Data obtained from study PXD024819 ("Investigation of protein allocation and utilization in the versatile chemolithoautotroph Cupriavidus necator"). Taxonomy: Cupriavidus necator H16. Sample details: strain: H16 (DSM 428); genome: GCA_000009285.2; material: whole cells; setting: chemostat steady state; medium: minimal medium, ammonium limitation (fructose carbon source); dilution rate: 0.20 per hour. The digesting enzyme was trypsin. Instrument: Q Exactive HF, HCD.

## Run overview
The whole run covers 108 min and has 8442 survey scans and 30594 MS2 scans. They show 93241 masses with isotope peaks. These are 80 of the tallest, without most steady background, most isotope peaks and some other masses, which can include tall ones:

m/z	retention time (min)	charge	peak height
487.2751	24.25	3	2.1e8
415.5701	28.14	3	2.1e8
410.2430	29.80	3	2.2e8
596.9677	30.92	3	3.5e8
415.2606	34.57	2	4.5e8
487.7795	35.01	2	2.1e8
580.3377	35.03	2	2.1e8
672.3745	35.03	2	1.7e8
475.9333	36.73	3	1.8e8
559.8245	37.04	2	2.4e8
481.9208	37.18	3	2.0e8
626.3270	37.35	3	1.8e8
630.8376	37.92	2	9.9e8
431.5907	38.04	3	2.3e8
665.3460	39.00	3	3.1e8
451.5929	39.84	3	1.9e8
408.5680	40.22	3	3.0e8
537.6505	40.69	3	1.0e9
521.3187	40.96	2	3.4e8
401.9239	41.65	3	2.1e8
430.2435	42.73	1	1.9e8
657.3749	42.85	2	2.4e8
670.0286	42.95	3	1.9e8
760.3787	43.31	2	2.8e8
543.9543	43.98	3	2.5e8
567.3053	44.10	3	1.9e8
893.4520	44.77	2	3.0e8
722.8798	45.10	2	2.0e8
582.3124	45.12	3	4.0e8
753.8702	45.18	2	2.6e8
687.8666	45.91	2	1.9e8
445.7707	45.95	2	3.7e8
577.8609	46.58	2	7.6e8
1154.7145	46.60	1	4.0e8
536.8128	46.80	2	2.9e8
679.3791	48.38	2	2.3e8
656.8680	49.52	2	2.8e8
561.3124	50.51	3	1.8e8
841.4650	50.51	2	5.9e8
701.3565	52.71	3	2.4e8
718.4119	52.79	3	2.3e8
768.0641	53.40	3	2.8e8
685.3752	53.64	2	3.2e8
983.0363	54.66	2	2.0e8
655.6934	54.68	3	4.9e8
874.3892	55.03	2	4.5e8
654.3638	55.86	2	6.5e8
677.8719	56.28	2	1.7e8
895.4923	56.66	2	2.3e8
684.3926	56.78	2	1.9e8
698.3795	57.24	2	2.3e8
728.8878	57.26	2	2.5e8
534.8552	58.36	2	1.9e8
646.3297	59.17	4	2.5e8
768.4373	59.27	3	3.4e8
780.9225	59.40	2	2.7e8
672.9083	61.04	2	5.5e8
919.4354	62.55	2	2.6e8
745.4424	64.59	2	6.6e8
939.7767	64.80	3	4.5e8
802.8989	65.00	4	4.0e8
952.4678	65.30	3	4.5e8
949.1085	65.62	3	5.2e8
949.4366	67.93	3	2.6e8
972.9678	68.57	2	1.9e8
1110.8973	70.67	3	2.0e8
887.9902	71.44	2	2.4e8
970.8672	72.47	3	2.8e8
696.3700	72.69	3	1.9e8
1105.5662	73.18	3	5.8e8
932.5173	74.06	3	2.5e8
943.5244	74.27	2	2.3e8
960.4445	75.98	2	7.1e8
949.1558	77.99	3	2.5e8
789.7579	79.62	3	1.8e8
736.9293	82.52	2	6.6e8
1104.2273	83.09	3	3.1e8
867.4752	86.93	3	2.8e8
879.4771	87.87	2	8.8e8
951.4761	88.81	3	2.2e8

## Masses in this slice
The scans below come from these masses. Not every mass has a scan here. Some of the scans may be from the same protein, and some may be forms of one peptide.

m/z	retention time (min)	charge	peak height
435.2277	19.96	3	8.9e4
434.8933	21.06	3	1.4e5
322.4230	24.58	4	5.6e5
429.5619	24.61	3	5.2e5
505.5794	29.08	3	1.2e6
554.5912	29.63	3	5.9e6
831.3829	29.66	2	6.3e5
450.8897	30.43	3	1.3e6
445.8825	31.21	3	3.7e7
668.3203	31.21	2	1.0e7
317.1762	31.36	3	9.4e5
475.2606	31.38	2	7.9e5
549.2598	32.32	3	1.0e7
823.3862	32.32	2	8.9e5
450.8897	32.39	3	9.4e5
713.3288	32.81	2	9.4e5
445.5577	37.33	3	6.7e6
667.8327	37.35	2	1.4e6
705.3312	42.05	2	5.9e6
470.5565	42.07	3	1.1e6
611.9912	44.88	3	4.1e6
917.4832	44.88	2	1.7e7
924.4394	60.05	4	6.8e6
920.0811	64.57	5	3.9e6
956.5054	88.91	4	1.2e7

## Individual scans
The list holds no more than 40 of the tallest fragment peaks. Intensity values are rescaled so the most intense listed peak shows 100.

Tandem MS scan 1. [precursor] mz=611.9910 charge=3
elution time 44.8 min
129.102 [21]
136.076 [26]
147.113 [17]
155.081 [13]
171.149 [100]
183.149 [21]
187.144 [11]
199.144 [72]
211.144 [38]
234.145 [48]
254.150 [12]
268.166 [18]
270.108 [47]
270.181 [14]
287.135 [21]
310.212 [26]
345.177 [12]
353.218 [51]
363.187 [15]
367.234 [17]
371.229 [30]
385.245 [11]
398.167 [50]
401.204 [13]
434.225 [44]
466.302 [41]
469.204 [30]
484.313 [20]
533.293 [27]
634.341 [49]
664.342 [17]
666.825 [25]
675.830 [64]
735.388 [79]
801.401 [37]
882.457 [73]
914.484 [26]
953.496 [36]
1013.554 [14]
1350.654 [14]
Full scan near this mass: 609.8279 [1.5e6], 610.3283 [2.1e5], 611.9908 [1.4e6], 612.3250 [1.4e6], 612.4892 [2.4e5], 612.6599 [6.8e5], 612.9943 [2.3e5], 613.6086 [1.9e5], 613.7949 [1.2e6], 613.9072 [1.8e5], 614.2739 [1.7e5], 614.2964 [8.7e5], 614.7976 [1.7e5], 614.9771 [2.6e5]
Assigned peaks: 129.102 -> y1-H2O, 147.113 -> y1, 155.081 -> internal PG, 171.149 -> a2, 183.149 -> internal IP-CO, 199.144 -> b2, 211.144 -> internal IP, 234.145 -> y2, 268.166 -> internal IPG, 270.108 -> internal PGD, 270.181 -> b3, 345.177 -> y3-H2O, 353.218 -> b4-H2O, 363.187 -> y3, 371.229 -> b4, 385.245 -> internal VATI, 398.167 -> internal PGDQ, 401.204 -> internal TVAE, 434.225 -> y4, 466.302 -> b5-H2O, 469.204 -> internal PGDQA, 484.313 -> b5, 533.293 -> y5, 634.341 -> y6, 666.825 -> y13-H2O++, 675.830 -> y13++, 735.388 -> y7, 882.457 -> y8, 953.496 -> y9, 1350.654 -> y13
Candidate: VVATIPGDQAFTTVAESK [99%]
Source protein: ABC transporter substrate-binding protein (H16_A3660, Q0K5K4)

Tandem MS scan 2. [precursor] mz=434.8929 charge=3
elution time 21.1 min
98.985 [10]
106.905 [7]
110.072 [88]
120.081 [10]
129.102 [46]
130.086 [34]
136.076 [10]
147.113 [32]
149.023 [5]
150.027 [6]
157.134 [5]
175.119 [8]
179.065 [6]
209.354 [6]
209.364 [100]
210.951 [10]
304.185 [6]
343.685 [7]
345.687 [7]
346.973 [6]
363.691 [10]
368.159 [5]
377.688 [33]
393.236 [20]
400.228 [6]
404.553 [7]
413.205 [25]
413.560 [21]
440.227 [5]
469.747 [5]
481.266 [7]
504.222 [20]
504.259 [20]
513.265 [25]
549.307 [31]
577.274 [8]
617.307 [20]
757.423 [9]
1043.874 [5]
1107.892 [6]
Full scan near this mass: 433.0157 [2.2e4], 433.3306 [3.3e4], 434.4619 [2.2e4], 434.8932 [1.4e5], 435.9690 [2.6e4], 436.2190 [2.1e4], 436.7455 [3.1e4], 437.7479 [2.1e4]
Assigned peaks: 110.072 -> H immonium, 129.102 -> y1-H2O, 130.086 -> y1-NH3, 147.113 -> y1, 343.685 -> y6++, 377.688 -> b6++, 400.228 -> y7++, 413.205 -> b7++, 413.560 -> precursor-CH4SO+++, 440.227 -> b4-CH4SO, 469.747 -> b8++, 504.222 -> b4, 504.259 -> b9-H2O++, 513.265 -> b9++, 549.307 -> y5, 617.307 -> b5
Candidate: M[Oxidation]RAEIHALSMK [99%]
Source protein: BolA family transcriptional regulator (bolA, Q0K684)

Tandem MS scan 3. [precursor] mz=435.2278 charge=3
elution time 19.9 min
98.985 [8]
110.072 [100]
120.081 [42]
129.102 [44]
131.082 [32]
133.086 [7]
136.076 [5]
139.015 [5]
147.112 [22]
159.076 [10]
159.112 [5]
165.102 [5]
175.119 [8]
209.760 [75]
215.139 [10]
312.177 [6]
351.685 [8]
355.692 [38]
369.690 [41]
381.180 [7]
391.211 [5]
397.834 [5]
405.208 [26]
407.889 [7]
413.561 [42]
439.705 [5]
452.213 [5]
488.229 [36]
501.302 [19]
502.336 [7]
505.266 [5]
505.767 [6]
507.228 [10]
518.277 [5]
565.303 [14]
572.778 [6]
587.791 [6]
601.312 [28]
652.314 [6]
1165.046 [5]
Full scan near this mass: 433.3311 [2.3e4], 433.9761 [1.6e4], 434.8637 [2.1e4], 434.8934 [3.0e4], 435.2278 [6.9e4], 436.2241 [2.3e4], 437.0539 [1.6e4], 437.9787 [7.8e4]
Assigned peaks: 110.072 -> H immonium, 129.102 -> y1-H2O, 147.112 -> y1, 351.685 -> y6++, 369.690 -> b6++, 381.180 -> y3, 391.211 -> y10+++, 405.208 -> b7++, 413.561 -> precursor-CH4SO+++, 488.229 -> b4, 501.302 -> y5-CH4SO, 505.266 -> b9++, 505.767 -> b9++ isotope, 565.303 -> y5, 601.312 -> b5
Candidate: MRAEIHALSM[Oxidation]K with an M+1 precursor [99%]
Source protein: BolA family transcriptional regulator (bolA, Q0K684)

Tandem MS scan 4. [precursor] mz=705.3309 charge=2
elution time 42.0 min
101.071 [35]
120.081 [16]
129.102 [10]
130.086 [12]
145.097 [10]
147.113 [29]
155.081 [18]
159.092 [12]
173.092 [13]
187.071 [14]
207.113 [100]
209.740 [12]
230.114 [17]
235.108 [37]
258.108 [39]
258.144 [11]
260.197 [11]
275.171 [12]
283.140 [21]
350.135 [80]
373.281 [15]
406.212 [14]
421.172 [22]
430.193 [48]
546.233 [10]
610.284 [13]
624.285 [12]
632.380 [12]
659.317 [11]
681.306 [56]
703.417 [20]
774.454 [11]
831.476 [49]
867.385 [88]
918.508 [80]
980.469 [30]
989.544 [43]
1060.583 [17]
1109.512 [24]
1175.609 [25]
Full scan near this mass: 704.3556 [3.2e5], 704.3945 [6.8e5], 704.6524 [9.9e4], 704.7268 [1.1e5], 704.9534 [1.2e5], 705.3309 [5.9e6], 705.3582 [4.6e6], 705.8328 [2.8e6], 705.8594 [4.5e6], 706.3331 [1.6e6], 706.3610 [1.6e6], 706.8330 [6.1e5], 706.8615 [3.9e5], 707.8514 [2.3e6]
Assigned peaks: 101.071 -> Q immonium, 129.102 -> y1-H2O, 130.086 -> y1-NH3, 145.097 -> a2, 147.113 -> y1, 155.081 -> b2-H2O, 159.092 -> W immonium, 173.092 -> b2, 258.144 -> y2-NH3, 275.171 -> y2, 283.140 -> b3-H2O, 406.212 -> y3, 430.193 -> b4, 610.284 -> y10-H2O++, 624.285 -> y5, 681.306 -> y6, 867.385 -> y7, 980.469 -> y8, 1109.512 -> y9
Candidate: ATQEIWGSMMQK [99%]
Source protein: DUF2059 domain-containing protein (H16_A0790, Q0KDI4)
Probable second peptide in the scan: SFDAASGAAC[Carbamidomethyl]VIIK, 2+, precursor 705.36. Ions: 235.108 -> b2, 260.197 -> y2, 350.135 -> b3, 373.281 -> y3, 421.172 -> b4, 632.380 -> y5, 703.417 -> y6, 774.454 -> y7, 831.476 -> y8, 918.508 -> y9, 989.544 -> y10, 1060.583 -> y11, 1175.609 -> y12

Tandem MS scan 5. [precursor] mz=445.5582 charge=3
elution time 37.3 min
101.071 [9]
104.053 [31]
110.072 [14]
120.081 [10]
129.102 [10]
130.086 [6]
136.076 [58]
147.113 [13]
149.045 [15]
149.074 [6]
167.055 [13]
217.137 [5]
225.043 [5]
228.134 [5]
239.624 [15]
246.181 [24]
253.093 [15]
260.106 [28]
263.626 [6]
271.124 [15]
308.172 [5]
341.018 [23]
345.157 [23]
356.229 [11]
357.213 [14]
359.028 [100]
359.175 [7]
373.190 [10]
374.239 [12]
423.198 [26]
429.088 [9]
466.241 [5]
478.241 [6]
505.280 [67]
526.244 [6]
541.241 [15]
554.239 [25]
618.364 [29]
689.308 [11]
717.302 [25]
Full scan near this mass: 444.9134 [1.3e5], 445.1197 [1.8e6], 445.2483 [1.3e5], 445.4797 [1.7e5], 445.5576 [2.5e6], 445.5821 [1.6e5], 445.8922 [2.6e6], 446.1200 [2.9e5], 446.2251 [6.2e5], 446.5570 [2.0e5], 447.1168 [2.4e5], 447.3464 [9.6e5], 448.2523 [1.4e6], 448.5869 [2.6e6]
Assigned peaks: 101.071 -> Q immonium, 104.053 -> M immonium, 110.072 -> H immonium, 129.102 -> y1-H2O, 130.086 -> y1-NH3, 136.076 -> Y immonium, 147.113 -> y1, 228.134 -> internal QV, 246.181 -> y2, 253.093 -> internal HD, 260.106 -> internal MQ, 308.172 -> b3, 356.229 -> y3-H2O, 357.213 -> y3-NH3, 359.175 -> internal MQV, 373.190 -> internal LMQ, 374.239 -> y3, 423.198 -> b4, 505.280 -> y4, 526.244 -> a5, 554.239 -> b5, 618.364 -> y5, 689.308 -> a6, 717.302 -> b6
Candidate: GIHDMYLMQVK [99%]
Source protein: ABC transporter substrate-binding protein (H16_A3660, Q0K5K4)

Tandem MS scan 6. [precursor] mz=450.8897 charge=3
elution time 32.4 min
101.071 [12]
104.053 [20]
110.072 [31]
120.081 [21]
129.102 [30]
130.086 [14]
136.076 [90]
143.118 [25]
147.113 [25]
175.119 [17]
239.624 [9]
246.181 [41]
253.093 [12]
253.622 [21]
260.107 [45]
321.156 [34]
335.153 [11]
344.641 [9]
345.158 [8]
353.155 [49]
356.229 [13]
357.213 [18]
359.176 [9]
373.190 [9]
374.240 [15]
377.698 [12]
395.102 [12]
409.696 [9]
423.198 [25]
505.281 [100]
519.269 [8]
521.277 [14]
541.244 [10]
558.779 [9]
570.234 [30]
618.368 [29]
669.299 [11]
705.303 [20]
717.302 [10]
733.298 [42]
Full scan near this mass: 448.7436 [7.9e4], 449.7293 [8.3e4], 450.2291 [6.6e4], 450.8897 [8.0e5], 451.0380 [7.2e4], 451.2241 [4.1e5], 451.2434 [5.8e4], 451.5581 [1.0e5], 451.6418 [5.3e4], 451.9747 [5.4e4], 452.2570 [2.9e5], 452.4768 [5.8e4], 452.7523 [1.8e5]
Relative to scan 5, this peptide measures about 15.99 Da heavier. Shared peaks include that scan's b4, y1, y2, y3, y4 and y5. Moved by the same mass: scan 5's b5 to 570.234, b6 to 733.298.
Assigned peaks: 101.071 -> Q immonium, 104.053 -> M immonium, 110.072 -> H immonium, 129.102 -> y1-H2O, 130.086 -> y1-NH3, 136.076 -> Y immonium, 143.118 -> a2, 147.113 -> y1, 246.181 -> y2, 253.093 -> internal HD, 260.107 -> internal MQ, 356.229 -> y3-H2O, 357.213 -> y3-NH3, 359.176 -> internal MQV, 373.190 -> internal LMQ, 374.240 -> y3, 423.198 -> b4, 505.281 -> y4, 570.234 -> b5, 618.368 -> y5, 669.299 -> b6-CH4SO, 705.303 -> a6, 733.298 -> b6
Candidate: GIHDM[Oxidation]YLMQVK [99%]
Source protein: ABC transporter substrate-binding protein (H16_A3660, Q0K5K4)

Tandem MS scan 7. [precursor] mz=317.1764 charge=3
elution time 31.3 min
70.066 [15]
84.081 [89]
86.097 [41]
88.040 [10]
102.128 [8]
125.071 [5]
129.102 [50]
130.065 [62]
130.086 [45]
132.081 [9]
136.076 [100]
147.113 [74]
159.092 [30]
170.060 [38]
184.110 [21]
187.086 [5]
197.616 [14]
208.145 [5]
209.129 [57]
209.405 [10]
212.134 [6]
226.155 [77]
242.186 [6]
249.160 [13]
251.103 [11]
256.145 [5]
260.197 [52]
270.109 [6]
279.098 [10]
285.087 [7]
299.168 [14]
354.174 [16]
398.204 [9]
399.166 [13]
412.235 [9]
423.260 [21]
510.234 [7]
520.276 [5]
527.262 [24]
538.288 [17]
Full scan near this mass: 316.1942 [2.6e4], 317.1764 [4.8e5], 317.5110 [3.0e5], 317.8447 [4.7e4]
Assigned peaks: 70.066 -> P immonium, 84.081 -> K-NH3 immonium, 86.097 -> L/I immonium, 88.040 -> D immonium, 129.102 -> y1-H2O, 130.086 -> y1-NH3, 136.076 -> Y immonium, 147.113 -> y1, 159.092 -> W immonium, 197.616 -> b3-H2O++, 208.145 -> b2-H2O, 209.129 -> b2-NH3, 212.134 -> y3++, 226.155 -> b2, 242.186 -> y2-H2O, 251.103 -> internal DY-CO, 260.197 -> y2, 279.098 -> internal DY, 354.174 -> y5-NH3++, 399.166 -> internal PWD, 412.235 -> b3, 423.260 -> y3, 510.234 -> b4-NH3, 520.276 -> y4-H2O, 527.262 -> b4, 538.288 -> y4
Candidate: KPWDYLK [99%]
Source protein: ABC transporter substrate-binding protein (H16_A3660, Q0K5K4)

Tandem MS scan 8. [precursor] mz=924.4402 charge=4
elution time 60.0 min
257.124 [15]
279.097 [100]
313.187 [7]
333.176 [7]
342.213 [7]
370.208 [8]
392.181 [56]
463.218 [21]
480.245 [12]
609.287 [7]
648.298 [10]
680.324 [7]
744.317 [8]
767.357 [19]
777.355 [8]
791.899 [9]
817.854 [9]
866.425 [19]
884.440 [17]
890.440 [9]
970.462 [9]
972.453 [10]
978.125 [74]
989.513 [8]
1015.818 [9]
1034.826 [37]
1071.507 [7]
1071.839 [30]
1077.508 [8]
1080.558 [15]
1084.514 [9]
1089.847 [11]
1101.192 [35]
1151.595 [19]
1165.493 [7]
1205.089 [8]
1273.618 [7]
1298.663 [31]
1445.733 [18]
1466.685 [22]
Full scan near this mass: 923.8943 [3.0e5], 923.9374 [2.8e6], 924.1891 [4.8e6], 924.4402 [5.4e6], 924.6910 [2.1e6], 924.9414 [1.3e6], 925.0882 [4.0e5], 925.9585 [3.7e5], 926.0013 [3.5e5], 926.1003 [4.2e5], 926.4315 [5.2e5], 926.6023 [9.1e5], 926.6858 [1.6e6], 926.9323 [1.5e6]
Assigned peaks: 257.124 -> internal AQG, 279.097 -> b2, 313.187 -> internal IAQ, 333.176 -> y3, 370.208 -> internal IAQG, 392.181 -> b3, 463.218 -> b4, 480.245 -> y4, 609.287 -> y5, 648.298 -> b6, 680.324 -> y6, 767.357 -> y7, 791.899 -> y14++, 866.425 -> y8, 884.440 -> y16++, 970.462 -> y18++, 978.125 -> y26+++, 1015.818 -> y27+++, 1034.826 -> y28+++, 1071.839 -> b29+++, 1077.508 -> y29+++, 1080.558 -> y10, 1084.514 -> y20++, 1101.192 -> y30+++, 1151.595 -> y11, 1205.089 -> y22++, 1273.618 -> y23++, 1298.663 -> y12, 1445.733 -> y13, 1466.685 -> y26++
Candidate: DYIAQGLPC[Carbamidomethyl]EHLQVEGDGQHFFATIVSAEFEGK with an M+2 precursor [99%]
Source protein: BolA family transcriptional regulator (bolA, Q0K684)

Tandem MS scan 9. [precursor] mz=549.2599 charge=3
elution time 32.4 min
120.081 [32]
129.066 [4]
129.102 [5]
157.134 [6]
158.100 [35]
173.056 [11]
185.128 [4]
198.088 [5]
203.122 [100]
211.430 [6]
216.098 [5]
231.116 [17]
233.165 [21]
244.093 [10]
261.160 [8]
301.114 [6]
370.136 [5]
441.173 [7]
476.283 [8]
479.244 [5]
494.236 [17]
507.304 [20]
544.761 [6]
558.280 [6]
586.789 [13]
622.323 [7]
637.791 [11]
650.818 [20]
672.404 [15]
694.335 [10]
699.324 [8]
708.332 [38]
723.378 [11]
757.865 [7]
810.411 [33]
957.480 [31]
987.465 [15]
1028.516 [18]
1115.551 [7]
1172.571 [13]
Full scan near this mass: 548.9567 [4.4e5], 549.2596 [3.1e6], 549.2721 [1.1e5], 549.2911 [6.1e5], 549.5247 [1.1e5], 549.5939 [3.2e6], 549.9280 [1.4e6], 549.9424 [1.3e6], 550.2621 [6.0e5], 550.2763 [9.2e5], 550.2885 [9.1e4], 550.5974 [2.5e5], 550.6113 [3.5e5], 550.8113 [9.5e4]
Assigned peaks: 120.081 -> F immonium, 129.066 -> internal GA, 129.102 -> y1-H2O, 173.056 -> internal DG, 198.088 -> internal AGS-H2O, 203.122 -> a2, 216.098 -> internal AGS, 231.116 -> b2, 244.093 -> internal DGA, 301.114 -> internal DGAG, 479.244 -> y8++, 507.304 -> y4, 558.280 -> y10++, 586.789 -> y11++, 650.818 -> y13++, 699.324 -> y14-H2O++, 708.332 -> y14++, 723.378 -> y6, 757.865 -> y15++, 810.411 -> y7, 957.480 -> y8, 1028.516 -> y9, 1115.551 -> y10, 1172.571 -> y11
Candidate: MVDGAGSAFSTDGFRK [99%]
Source protein: DUF2059 domain-containing protein (H16_A0790, Q0KDI4)

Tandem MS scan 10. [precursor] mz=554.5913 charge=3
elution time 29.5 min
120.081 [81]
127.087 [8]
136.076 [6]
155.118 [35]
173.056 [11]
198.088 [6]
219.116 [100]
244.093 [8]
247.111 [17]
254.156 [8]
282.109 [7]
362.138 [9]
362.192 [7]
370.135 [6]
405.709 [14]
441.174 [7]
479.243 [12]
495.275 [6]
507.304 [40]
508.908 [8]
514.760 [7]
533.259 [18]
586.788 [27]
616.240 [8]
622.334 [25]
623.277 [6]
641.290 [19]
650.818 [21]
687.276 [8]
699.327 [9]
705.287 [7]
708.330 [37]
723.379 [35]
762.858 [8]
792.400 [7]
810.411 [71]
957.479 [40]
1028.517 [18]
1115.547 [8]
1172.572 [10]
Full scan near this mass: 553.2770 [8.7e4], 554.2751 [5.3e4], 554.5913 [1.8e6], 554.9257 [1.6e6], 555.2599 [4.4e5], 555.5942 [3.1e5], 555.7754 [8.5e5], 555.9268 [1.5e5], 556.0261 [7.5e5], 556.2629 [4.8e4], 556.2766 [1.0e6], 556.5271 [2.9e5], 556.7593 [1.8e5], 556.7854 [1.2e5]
Relative to scan 9, this peptide measures about 15.99 Da heavier. Shared peaks include scan 9's y8, y8++, y9, y10, y11, y11++, y13++ and y14++. Shifted by that mass: that scan's b2 to 247.111.
Assigned peaks: 120.081 -> F immonium, 173.056 -> internal DG, 219.116 -> a2, 244.093 -> internal DGA, 247.111 -> b2, 254.156 -> y4++, 362.138 -> b3, 362.192 -> y6++, 405.709 -> y7++, 479.243 -> y8++, 507.304 -> y4, 514.760 -> y9++, 533.259 -> precursor-CH4SO+++, 586.788 -> y11++, 616.240 -> b7-H2O, 622.334 -> y5, 641.290 -> b8-CH4SO, 650.818 -> y13++, 687.276 -> b8-H2O, 699.327 -> y14-H2O++, 705.287 -> b8, 708.330 -> y14++, 723.379 -> y6, 792.400 -> y7-H2O, 810.411 -> y7, 957.479 -> y8, 1028.517 -> y9, 1115.547 -> y10, 1172.572 -> y11
Candidate: M[Oxidation]VDGAGSAFSTDGFRK [99%]
Source protein: DUF2059 domain-containing protein (H16_A0790, Q0KDI4)

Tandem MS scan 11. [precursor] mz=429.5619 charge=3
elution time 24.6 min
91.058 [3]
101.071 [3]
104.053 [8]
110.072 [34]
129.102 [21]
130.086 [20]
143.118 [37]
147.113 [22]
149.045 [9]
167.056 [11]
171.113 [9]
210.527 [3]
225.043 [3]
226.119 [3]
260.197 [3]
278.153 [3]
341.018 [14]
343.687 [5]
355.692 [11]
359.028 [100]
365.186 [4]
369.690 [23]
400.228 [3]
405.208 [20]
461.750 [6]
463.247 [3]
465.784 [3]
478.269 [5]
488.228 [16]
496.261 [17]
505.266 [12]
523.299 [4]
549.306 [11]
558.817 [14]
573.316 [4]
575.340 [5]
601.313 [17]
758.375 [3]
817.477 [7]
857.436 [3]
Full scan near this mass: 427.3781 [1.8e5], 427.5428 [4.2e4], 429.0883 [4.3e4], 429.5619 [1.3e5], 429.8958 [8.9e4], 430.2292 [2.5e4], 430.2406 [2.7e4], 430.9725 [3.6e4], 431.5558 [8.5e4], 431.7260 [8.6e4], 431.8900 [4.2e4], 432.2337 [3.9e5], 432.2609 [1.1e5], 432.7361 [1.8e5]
Relative to scan 2, this peptide measures about 15.99 Da lighter. Recurring here: that scan's y1, y5, y6++ and y7++. Shifted by that mass, divided by the ion's charge: scan 2's b4 to 488.228, b5 to 601.313, b6++ to 369.690, b7++ to 405.208, b8++ to 461.750.
Assigned peaks: 104.053 -> M immonium, 110.072 -> H immonium, 129.102 -> y1-H2O, 130.086 -> y1-NH3, 147.113 -> y1, 278.153 -> y2, 343.687 -> y6++, 365.186 -> y3, 369.690 -> b6++, 400.228 -> y7++, 405.208 -> b7++, 461.750 -> b8++, 478.269 -> y4, 488.228 -> b4, 496.261 -> b9-H2O++, 505.266 -> b9++, 549.306 -> y5, 573.316 -> a5, 601.313 -> b5
Candidate: MRAEIHALSMK [99%]
Source protein: BolA family transcriptional regulator (bolA, Q0K684)

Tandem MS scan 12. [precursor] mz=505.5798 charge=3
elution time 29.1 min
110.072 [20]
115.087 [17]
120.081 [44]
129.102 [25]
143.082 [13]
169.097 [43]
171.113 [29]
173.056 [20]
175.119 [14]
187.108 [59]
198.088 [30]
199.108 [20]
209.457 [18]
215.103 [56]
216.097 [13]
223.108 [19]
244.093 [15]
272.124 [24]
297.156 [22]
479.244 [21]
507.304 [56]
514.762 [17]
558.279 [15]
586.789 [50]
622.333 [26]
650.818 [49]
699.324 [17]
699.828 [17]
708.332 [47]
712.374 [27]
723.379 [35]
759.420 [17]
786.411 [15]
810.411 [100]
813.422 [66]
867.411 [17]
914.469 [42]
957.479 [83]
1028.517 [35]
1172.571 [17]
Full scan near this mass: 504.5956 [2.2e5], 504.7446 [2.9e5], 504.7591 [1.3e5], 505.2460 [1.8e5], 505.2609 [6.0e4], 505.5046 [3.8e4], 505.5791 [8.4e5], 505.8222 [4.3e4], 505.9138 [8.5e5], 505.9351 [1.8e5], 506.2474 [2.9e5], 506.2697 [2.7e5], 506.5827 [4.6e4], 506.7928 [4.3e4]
Relative to scan 9, the neutral mass is about 131.04 Da lighter. Recurring here: scan 9's y8, y8++, y9, y10++, y11, y11++, y13++ and y14++.
Assigned peaks: 120.081 -> F immonium, 129.102 -> y1-H2O, 173.056 -> internal DG, 187.108 -> a2, 198.088 -> internal AGS-H2O, 215.103 -> b2, 216.097 -> internal AGS, 244.093 -> internal DGA, 272.124 -> b3, 479.244 -> y8++, 507.304 -> y4, 514.762 -> y9++, 558.279 -> y10++, 586.789 -> y11++, 622.333 -> y5, 650.818 -> y13++, 699.324 -> y14-H2O++, 699.828 -> y14-H2O++ isotope, 708.332 -> y14++, 723.379 -> y6, 810.411 -> y7, 957.479 -> y8, 1028.517 -> y9, 1172.571 -> y11
Candidate: VDGAGSAFSTDGFRK [99%]
Source protein: DUF2059 domain-containing protein (H16_A0790, Q0KDI4)

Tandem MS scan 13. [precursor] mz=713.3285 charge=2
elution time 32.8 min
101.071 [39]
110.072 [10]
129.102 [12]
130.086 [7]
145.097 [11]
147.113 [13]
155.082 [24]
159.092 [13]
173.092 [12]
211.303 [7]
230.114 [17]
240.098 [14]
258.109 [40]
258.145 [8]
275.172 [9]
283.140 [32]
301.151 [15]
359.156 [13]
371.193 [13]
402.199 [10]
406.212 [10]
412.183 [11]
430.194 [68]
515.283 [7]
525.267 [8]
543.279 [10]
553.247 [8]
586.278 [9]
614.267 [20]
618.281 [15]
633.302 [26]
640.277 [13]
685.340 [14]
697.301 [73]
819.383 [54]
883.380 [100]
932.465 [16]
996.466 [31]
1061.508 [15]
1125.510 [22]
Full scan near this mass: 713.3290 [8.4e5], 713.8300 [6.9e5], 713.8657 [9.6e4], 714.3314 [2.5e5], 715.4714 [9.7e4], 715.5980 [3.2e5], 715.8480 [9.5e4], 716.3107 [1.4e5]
Relative to scan 4, this peptide measures about 16.00 Da heavier. Shared peaks include scan 4's b2, b4, y1, y2 and y3. Moved by the same mass: scan 4's y5 to 640.277, y6 to 697.301, y7 to 883.380, y8 to 996.466, y9 to 1125.510.
Assigned peaks: 101.071 -> Q immonium, 129.102 -> y1-H2O, 130.086 -> y1-NH3, 145.097 -> a2, 147.113 -> y1, 155.082 -> b2-H2O, 159.092 -> W immonium, 173.092 -> b2, 230.114 -> internal TQ, 240.098 -> internal QE-H2O, 258.109 -> internal QE, 258.145 -> y2-NH3, 275.172 -> y2, 283.140 -> b3-H2O, 301.151 -> b3, 359.156 -> internal TQE, 371.193 -> internal QEI, 402.199 -> a4, 406.212 -> y3, 412.183 -> b4-H2O, 430.194 -> b4, 515.283 -> a5, 525.267 -> b5-H2O, 543.279 -> b5, 553.247 -> y4, 618.281 -> y10-H2O++, 633.302 -> y6-CH4SO, 640.277 -> y5, 697.301 -> y6, 819.383 -> y7-CH4SO, 883.380 -> y7, 932.465 -> y8-CH4SO, 996.466 -> y8, 1061.508 -> y9-CH4SO, 1125.510 -> y9
Candidate: ATQEIWGSM[Oxidation]MQK [95%]
Source protein: DUF2059 domain-containing protein (H16_A0790, Q0KDI4)

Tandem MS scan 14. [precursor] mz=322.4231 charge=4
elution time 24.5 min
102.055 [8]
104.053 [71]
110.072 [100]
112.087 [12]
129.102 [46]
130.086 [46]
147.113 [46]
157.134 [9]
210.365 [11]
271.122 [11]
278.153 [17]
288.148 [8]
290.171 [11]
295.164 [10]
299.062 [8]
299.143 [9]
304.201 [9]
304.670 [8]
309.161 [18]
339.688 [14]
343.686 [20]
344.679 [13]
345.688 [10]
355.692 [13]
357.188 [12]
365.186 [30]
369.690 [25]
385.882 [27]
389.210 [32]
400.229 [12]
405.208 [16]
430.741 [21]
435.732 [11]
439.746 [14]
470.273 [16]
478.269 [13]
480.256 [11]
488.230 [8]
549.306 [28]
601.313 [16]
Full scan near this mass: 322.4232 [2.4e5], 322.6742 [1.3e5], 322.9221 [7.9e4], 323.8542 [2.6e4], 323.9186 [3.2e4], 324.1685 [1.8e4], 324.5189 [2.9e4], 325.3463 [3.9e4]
Same neutral mass as scan 11, in a different charge state and at about the same time. The peaks in common include scan 11's b7++, y1, y2, y3, y4, y5, y6++ and y7++.
Assigned peaks: 102.055 -> E immonium, 104.053 -> M immonium, 110.072 -> H immonium, 112.087 -> R-NH3 immonium, 129.102 -> y1-H2O, 130.086 -> y1-NH3, 147.113 -> y1, 271.122 -> b2-NH3, 278.153 -> y2, 288.148 -> b2, 343.686 -> y6++, 357.188 -> internal RAE, 365.186 -> y3, 369.690 -> b6++, 385.882 -> y10+++, 400.229 -> y7++, 405.208 -> b7++, 470.273 -> internal RAEI, 478.269 -> y4, 488.230 -> b4, 549.306 -> y5, 601.313 -> b5
Candidate: MRAEIHALSMK [99%]
Source protein: BolA family transcriptional regulator (bolA, Q0K684)

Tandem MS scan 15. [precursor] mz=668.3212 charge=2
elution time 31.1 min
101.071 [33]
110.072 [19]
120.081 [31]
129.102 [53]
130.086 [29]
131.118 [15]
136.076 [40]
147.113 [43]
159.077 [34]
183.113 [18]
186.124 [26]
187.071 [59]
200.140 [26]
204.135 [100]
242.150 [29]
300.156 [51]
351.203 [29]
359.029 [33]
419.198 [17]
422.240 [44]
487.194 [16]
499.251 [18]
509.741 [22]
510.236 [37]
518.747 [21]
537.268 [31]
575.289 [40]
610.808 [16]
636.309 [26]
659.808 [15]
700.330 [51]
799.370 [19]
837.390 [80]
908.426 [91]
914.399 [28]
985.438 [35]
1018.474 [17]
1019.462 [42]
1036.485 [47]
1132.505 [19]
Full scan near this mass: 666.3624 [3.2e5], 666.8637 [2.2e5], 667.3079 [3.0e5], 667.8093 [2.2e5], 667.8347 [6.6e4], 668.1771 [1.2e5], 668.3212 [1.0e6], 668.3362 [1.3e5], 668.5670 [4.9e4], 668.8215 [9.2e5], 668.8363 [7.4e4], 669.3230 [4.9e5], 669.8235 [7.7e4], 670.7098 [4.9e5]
Assigned peaks: 101.071 -> Q immonium, 110.072 -> H immonium, 120.081 -> F immonium, 129.102 -> y1-H2O, 130.086 -> y1-NH3, 136.076 -> Y immonium, 147.113 -> y1, 159.077 -> a2, 186.124 -> y2-H2O, 187.071 -> b2, 204.135 -> y2, 242.150 -> internal IQ, 300.156 -> b3, 351.203 -> y3, 419.198 -> y7++, 422.240 -> y4, 487.194 -> internal AHYD, 499.251 -> b5, 509.741 -> y9-H2O++, 510.236 -> y9-NH3++, 518.747 -> y9++, 537.268 -> y5, 575.289 -> y10++, 610.808 -> y11++, 636.309 -> b6, 659.808 -> precursor-NH3++, 700.330 -> y6, 799.370 -> b7, 837.390 -> y7, 908.426 -> y8, 914.399 -> b8, 985.438 -> b9, 1018.474 -> y9-H2O, 1019.462 -> y9-NH3, 1036.485 -> y9, 1132.505 -> b10
Candidate: DAIQAHYDAFGK [99%]
Source protein: DUF2059 domain-containing protein (H16_A0790, Q0KDI4)

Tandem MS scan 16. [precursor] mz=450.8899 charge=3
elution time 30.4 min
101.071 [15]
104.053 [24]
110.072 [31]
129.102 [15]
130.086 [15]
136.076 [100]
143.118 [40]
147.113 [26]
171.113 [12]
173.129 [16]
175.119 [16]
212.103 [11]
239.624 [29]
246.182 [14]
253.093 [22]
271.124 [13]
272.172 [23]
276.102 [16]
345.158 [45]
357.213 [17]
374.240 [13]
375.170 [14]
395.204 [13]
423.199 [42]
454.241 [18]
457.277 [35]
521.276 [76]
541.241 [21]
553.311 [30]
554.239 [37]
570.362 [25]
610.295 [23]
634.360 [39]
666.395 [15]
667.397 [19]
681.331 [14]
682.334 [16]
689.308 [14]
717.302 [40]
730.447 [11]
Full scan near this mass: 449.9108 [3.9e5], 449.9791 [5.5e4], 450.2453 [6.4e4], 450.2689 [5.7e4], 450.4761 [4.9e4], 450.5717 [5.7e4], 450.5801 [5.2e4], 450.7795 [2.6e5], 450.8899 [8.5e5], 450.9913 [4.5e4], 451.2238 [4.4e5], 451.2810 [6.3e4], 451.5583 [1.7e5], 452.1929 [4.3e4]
Same precursor as scan 6, but 2 min earlier. A modification may sit on another residue here, which would move the fragments between the two sites. Shared peaks include that scan's b4, y1, y2 and y3.
Assigned peaks: 101.071 -> Q immonium, 104.053 -> M immonium, 110.072 -> H immonium, 129.102 -> y1-H2O, 130.086 -> y1-NH3, 136.076 -> Y immonium, 143.118 -> a2, 147.113 -> y1, 171.113 -> b2, 212.103 -> b4++, 246.182 -> y2, 253.093 -> internal HD, 276.102 -> internal M[Oxidation]Q, 357.213 -> y3-NH3, 374.240 -> y3, 375.170 -> internal M[Oxidation]QV, 395.204 -> a4, 423.199 -> b4, 457.277 -> y4-CH4SO, 521.276 -> y4, 554.239 -> b5, 570.362 -> y5-CH4SO, 634.360 -> y5, 689.308 -> a6, 717.302 -> b6
Candidate: GIHDMYLM[Oxidation]QVK [99%]
Source protein: ABC transporter substrate-binding protein (H16_A3660, Q0K5K4)

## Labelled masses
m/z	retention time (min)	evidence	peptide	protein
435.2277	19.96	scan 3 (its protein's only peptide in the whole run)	MRAEIHALSM[Oxidation]K with an M+1 precursor	bolA (rests on one peptide)
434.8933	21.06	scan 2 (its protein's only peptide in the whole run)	M[Oxidation]RAEIHALSMK	bolA (rests on one peptide)
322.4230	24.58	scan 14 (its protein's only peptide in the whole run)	MRAEIHALSMK	bolA (rests on one peptide)
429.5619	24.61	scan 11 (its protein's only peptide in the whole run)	MRAEIHALSMK	bolA (rests on one peptide)
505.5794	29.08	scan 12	VDGAGSAFSTDGFRK	DUF2059 domain-containing protein (Q0KDI4)
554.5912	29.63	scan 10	M[Oxidation]VDGAGSAFSTDGFRK	DUF2059 domain-containing protein (Q0KDI4)
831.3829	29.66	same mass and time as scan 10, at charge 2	M[Oxidation]VDGAGSAFSTDGFRK	DUF2059 domain-containing protein (Q0KDI4)
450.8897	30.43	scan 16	GIHDMYLM[Oxidation]QVK	ABC transporter substrate-binding protein (Q0K5K4)
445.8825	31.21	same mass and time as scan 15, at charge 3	DAIQAHYDAFGK	DUF2059 domain-containing protein (Q0KDI4)
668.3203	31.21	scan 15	DAIQAHYDAFGK	DUF2059 domain-containing protein (Q0KDI4)
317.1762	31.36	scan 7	KPWDYLK	ABC transporter substrate-binding protein (Q0K5K4)
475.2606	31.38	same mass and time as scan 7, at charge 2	KPWDYLK	ABC transporter substrate-binding protein (Q0K5K4)
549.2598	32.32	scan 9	MVDGAGSAFSTDGFRK	DUF2059 domain-containing protein (Q0KDI4)
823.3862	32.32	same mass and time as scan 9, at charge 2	MVDGAGSAFSTDGFRK	DUF2059 domain-containing protein (Q0KDI4)
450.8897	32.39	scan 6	GIHDM[Oxidation]YLMQVK	ABC transporter substrate-binding protein (Q0K5K4)
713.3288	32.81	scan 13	ATQEIWGSM[Oxidation]MQK	DUF2059 domain-containing protein (Q0KDI4)
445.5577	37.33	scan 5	GIHDMYLMQVK	ABC transporter substrate-binding protein (Q0K5K4)
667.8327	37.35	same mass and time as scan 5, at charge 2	GIHDMYLMQVK	ABC transporter substrate-binding protein (Q0K5K4)
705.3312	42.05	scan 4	ATQEIWGSMMQK	DUF2059 domain-containing protein (Q0KDI4)
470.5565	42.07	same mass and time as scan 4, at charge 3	ATQEIWGSMMQK	DUF2059 domain-containing protein (Q0KDI4)
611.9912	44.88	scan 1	VVATIPGDQAFTTVAESK	ABC transporter substrate-binding protein (Q0K5K4)
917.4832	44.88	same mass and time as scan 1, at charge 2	VVATIPGDQAFTTVAESK	ABC transporter substrate-binding protein (Q0K5K4)
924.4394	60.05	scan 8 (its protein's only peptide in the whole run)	DYIAQGLPC[Carbamidomethyl]EHLQVEGDGQHFFATIVSAEFEGK with an M+2 precursor	bolA (rests on one peptide)
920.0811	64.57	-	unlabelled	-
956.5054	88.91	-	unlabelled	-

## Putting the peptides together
- Scans 1, 5, 6, 7 and 16: 3 peptides of ABC transporter substrate-binding protein (H16_A3660, Q0K5K4). These scans cover residues 355-365 and 372-396 of its 402 residues.
- Scans 2, 3, 8, 11 and 14: 2 peptides of BolA family transcriptional regulator (bolA, Q0K684). These scans cover residues 10-42 and 59-69 of its 82 residues.
- Scans 4, 9, 10, 12, 13 and 15: 4 peptides of DUF2059 domain-containing protein (H16_A0790, Q0KDI4). These scans cover residues 98-125 and 154-165 of its 187 residues.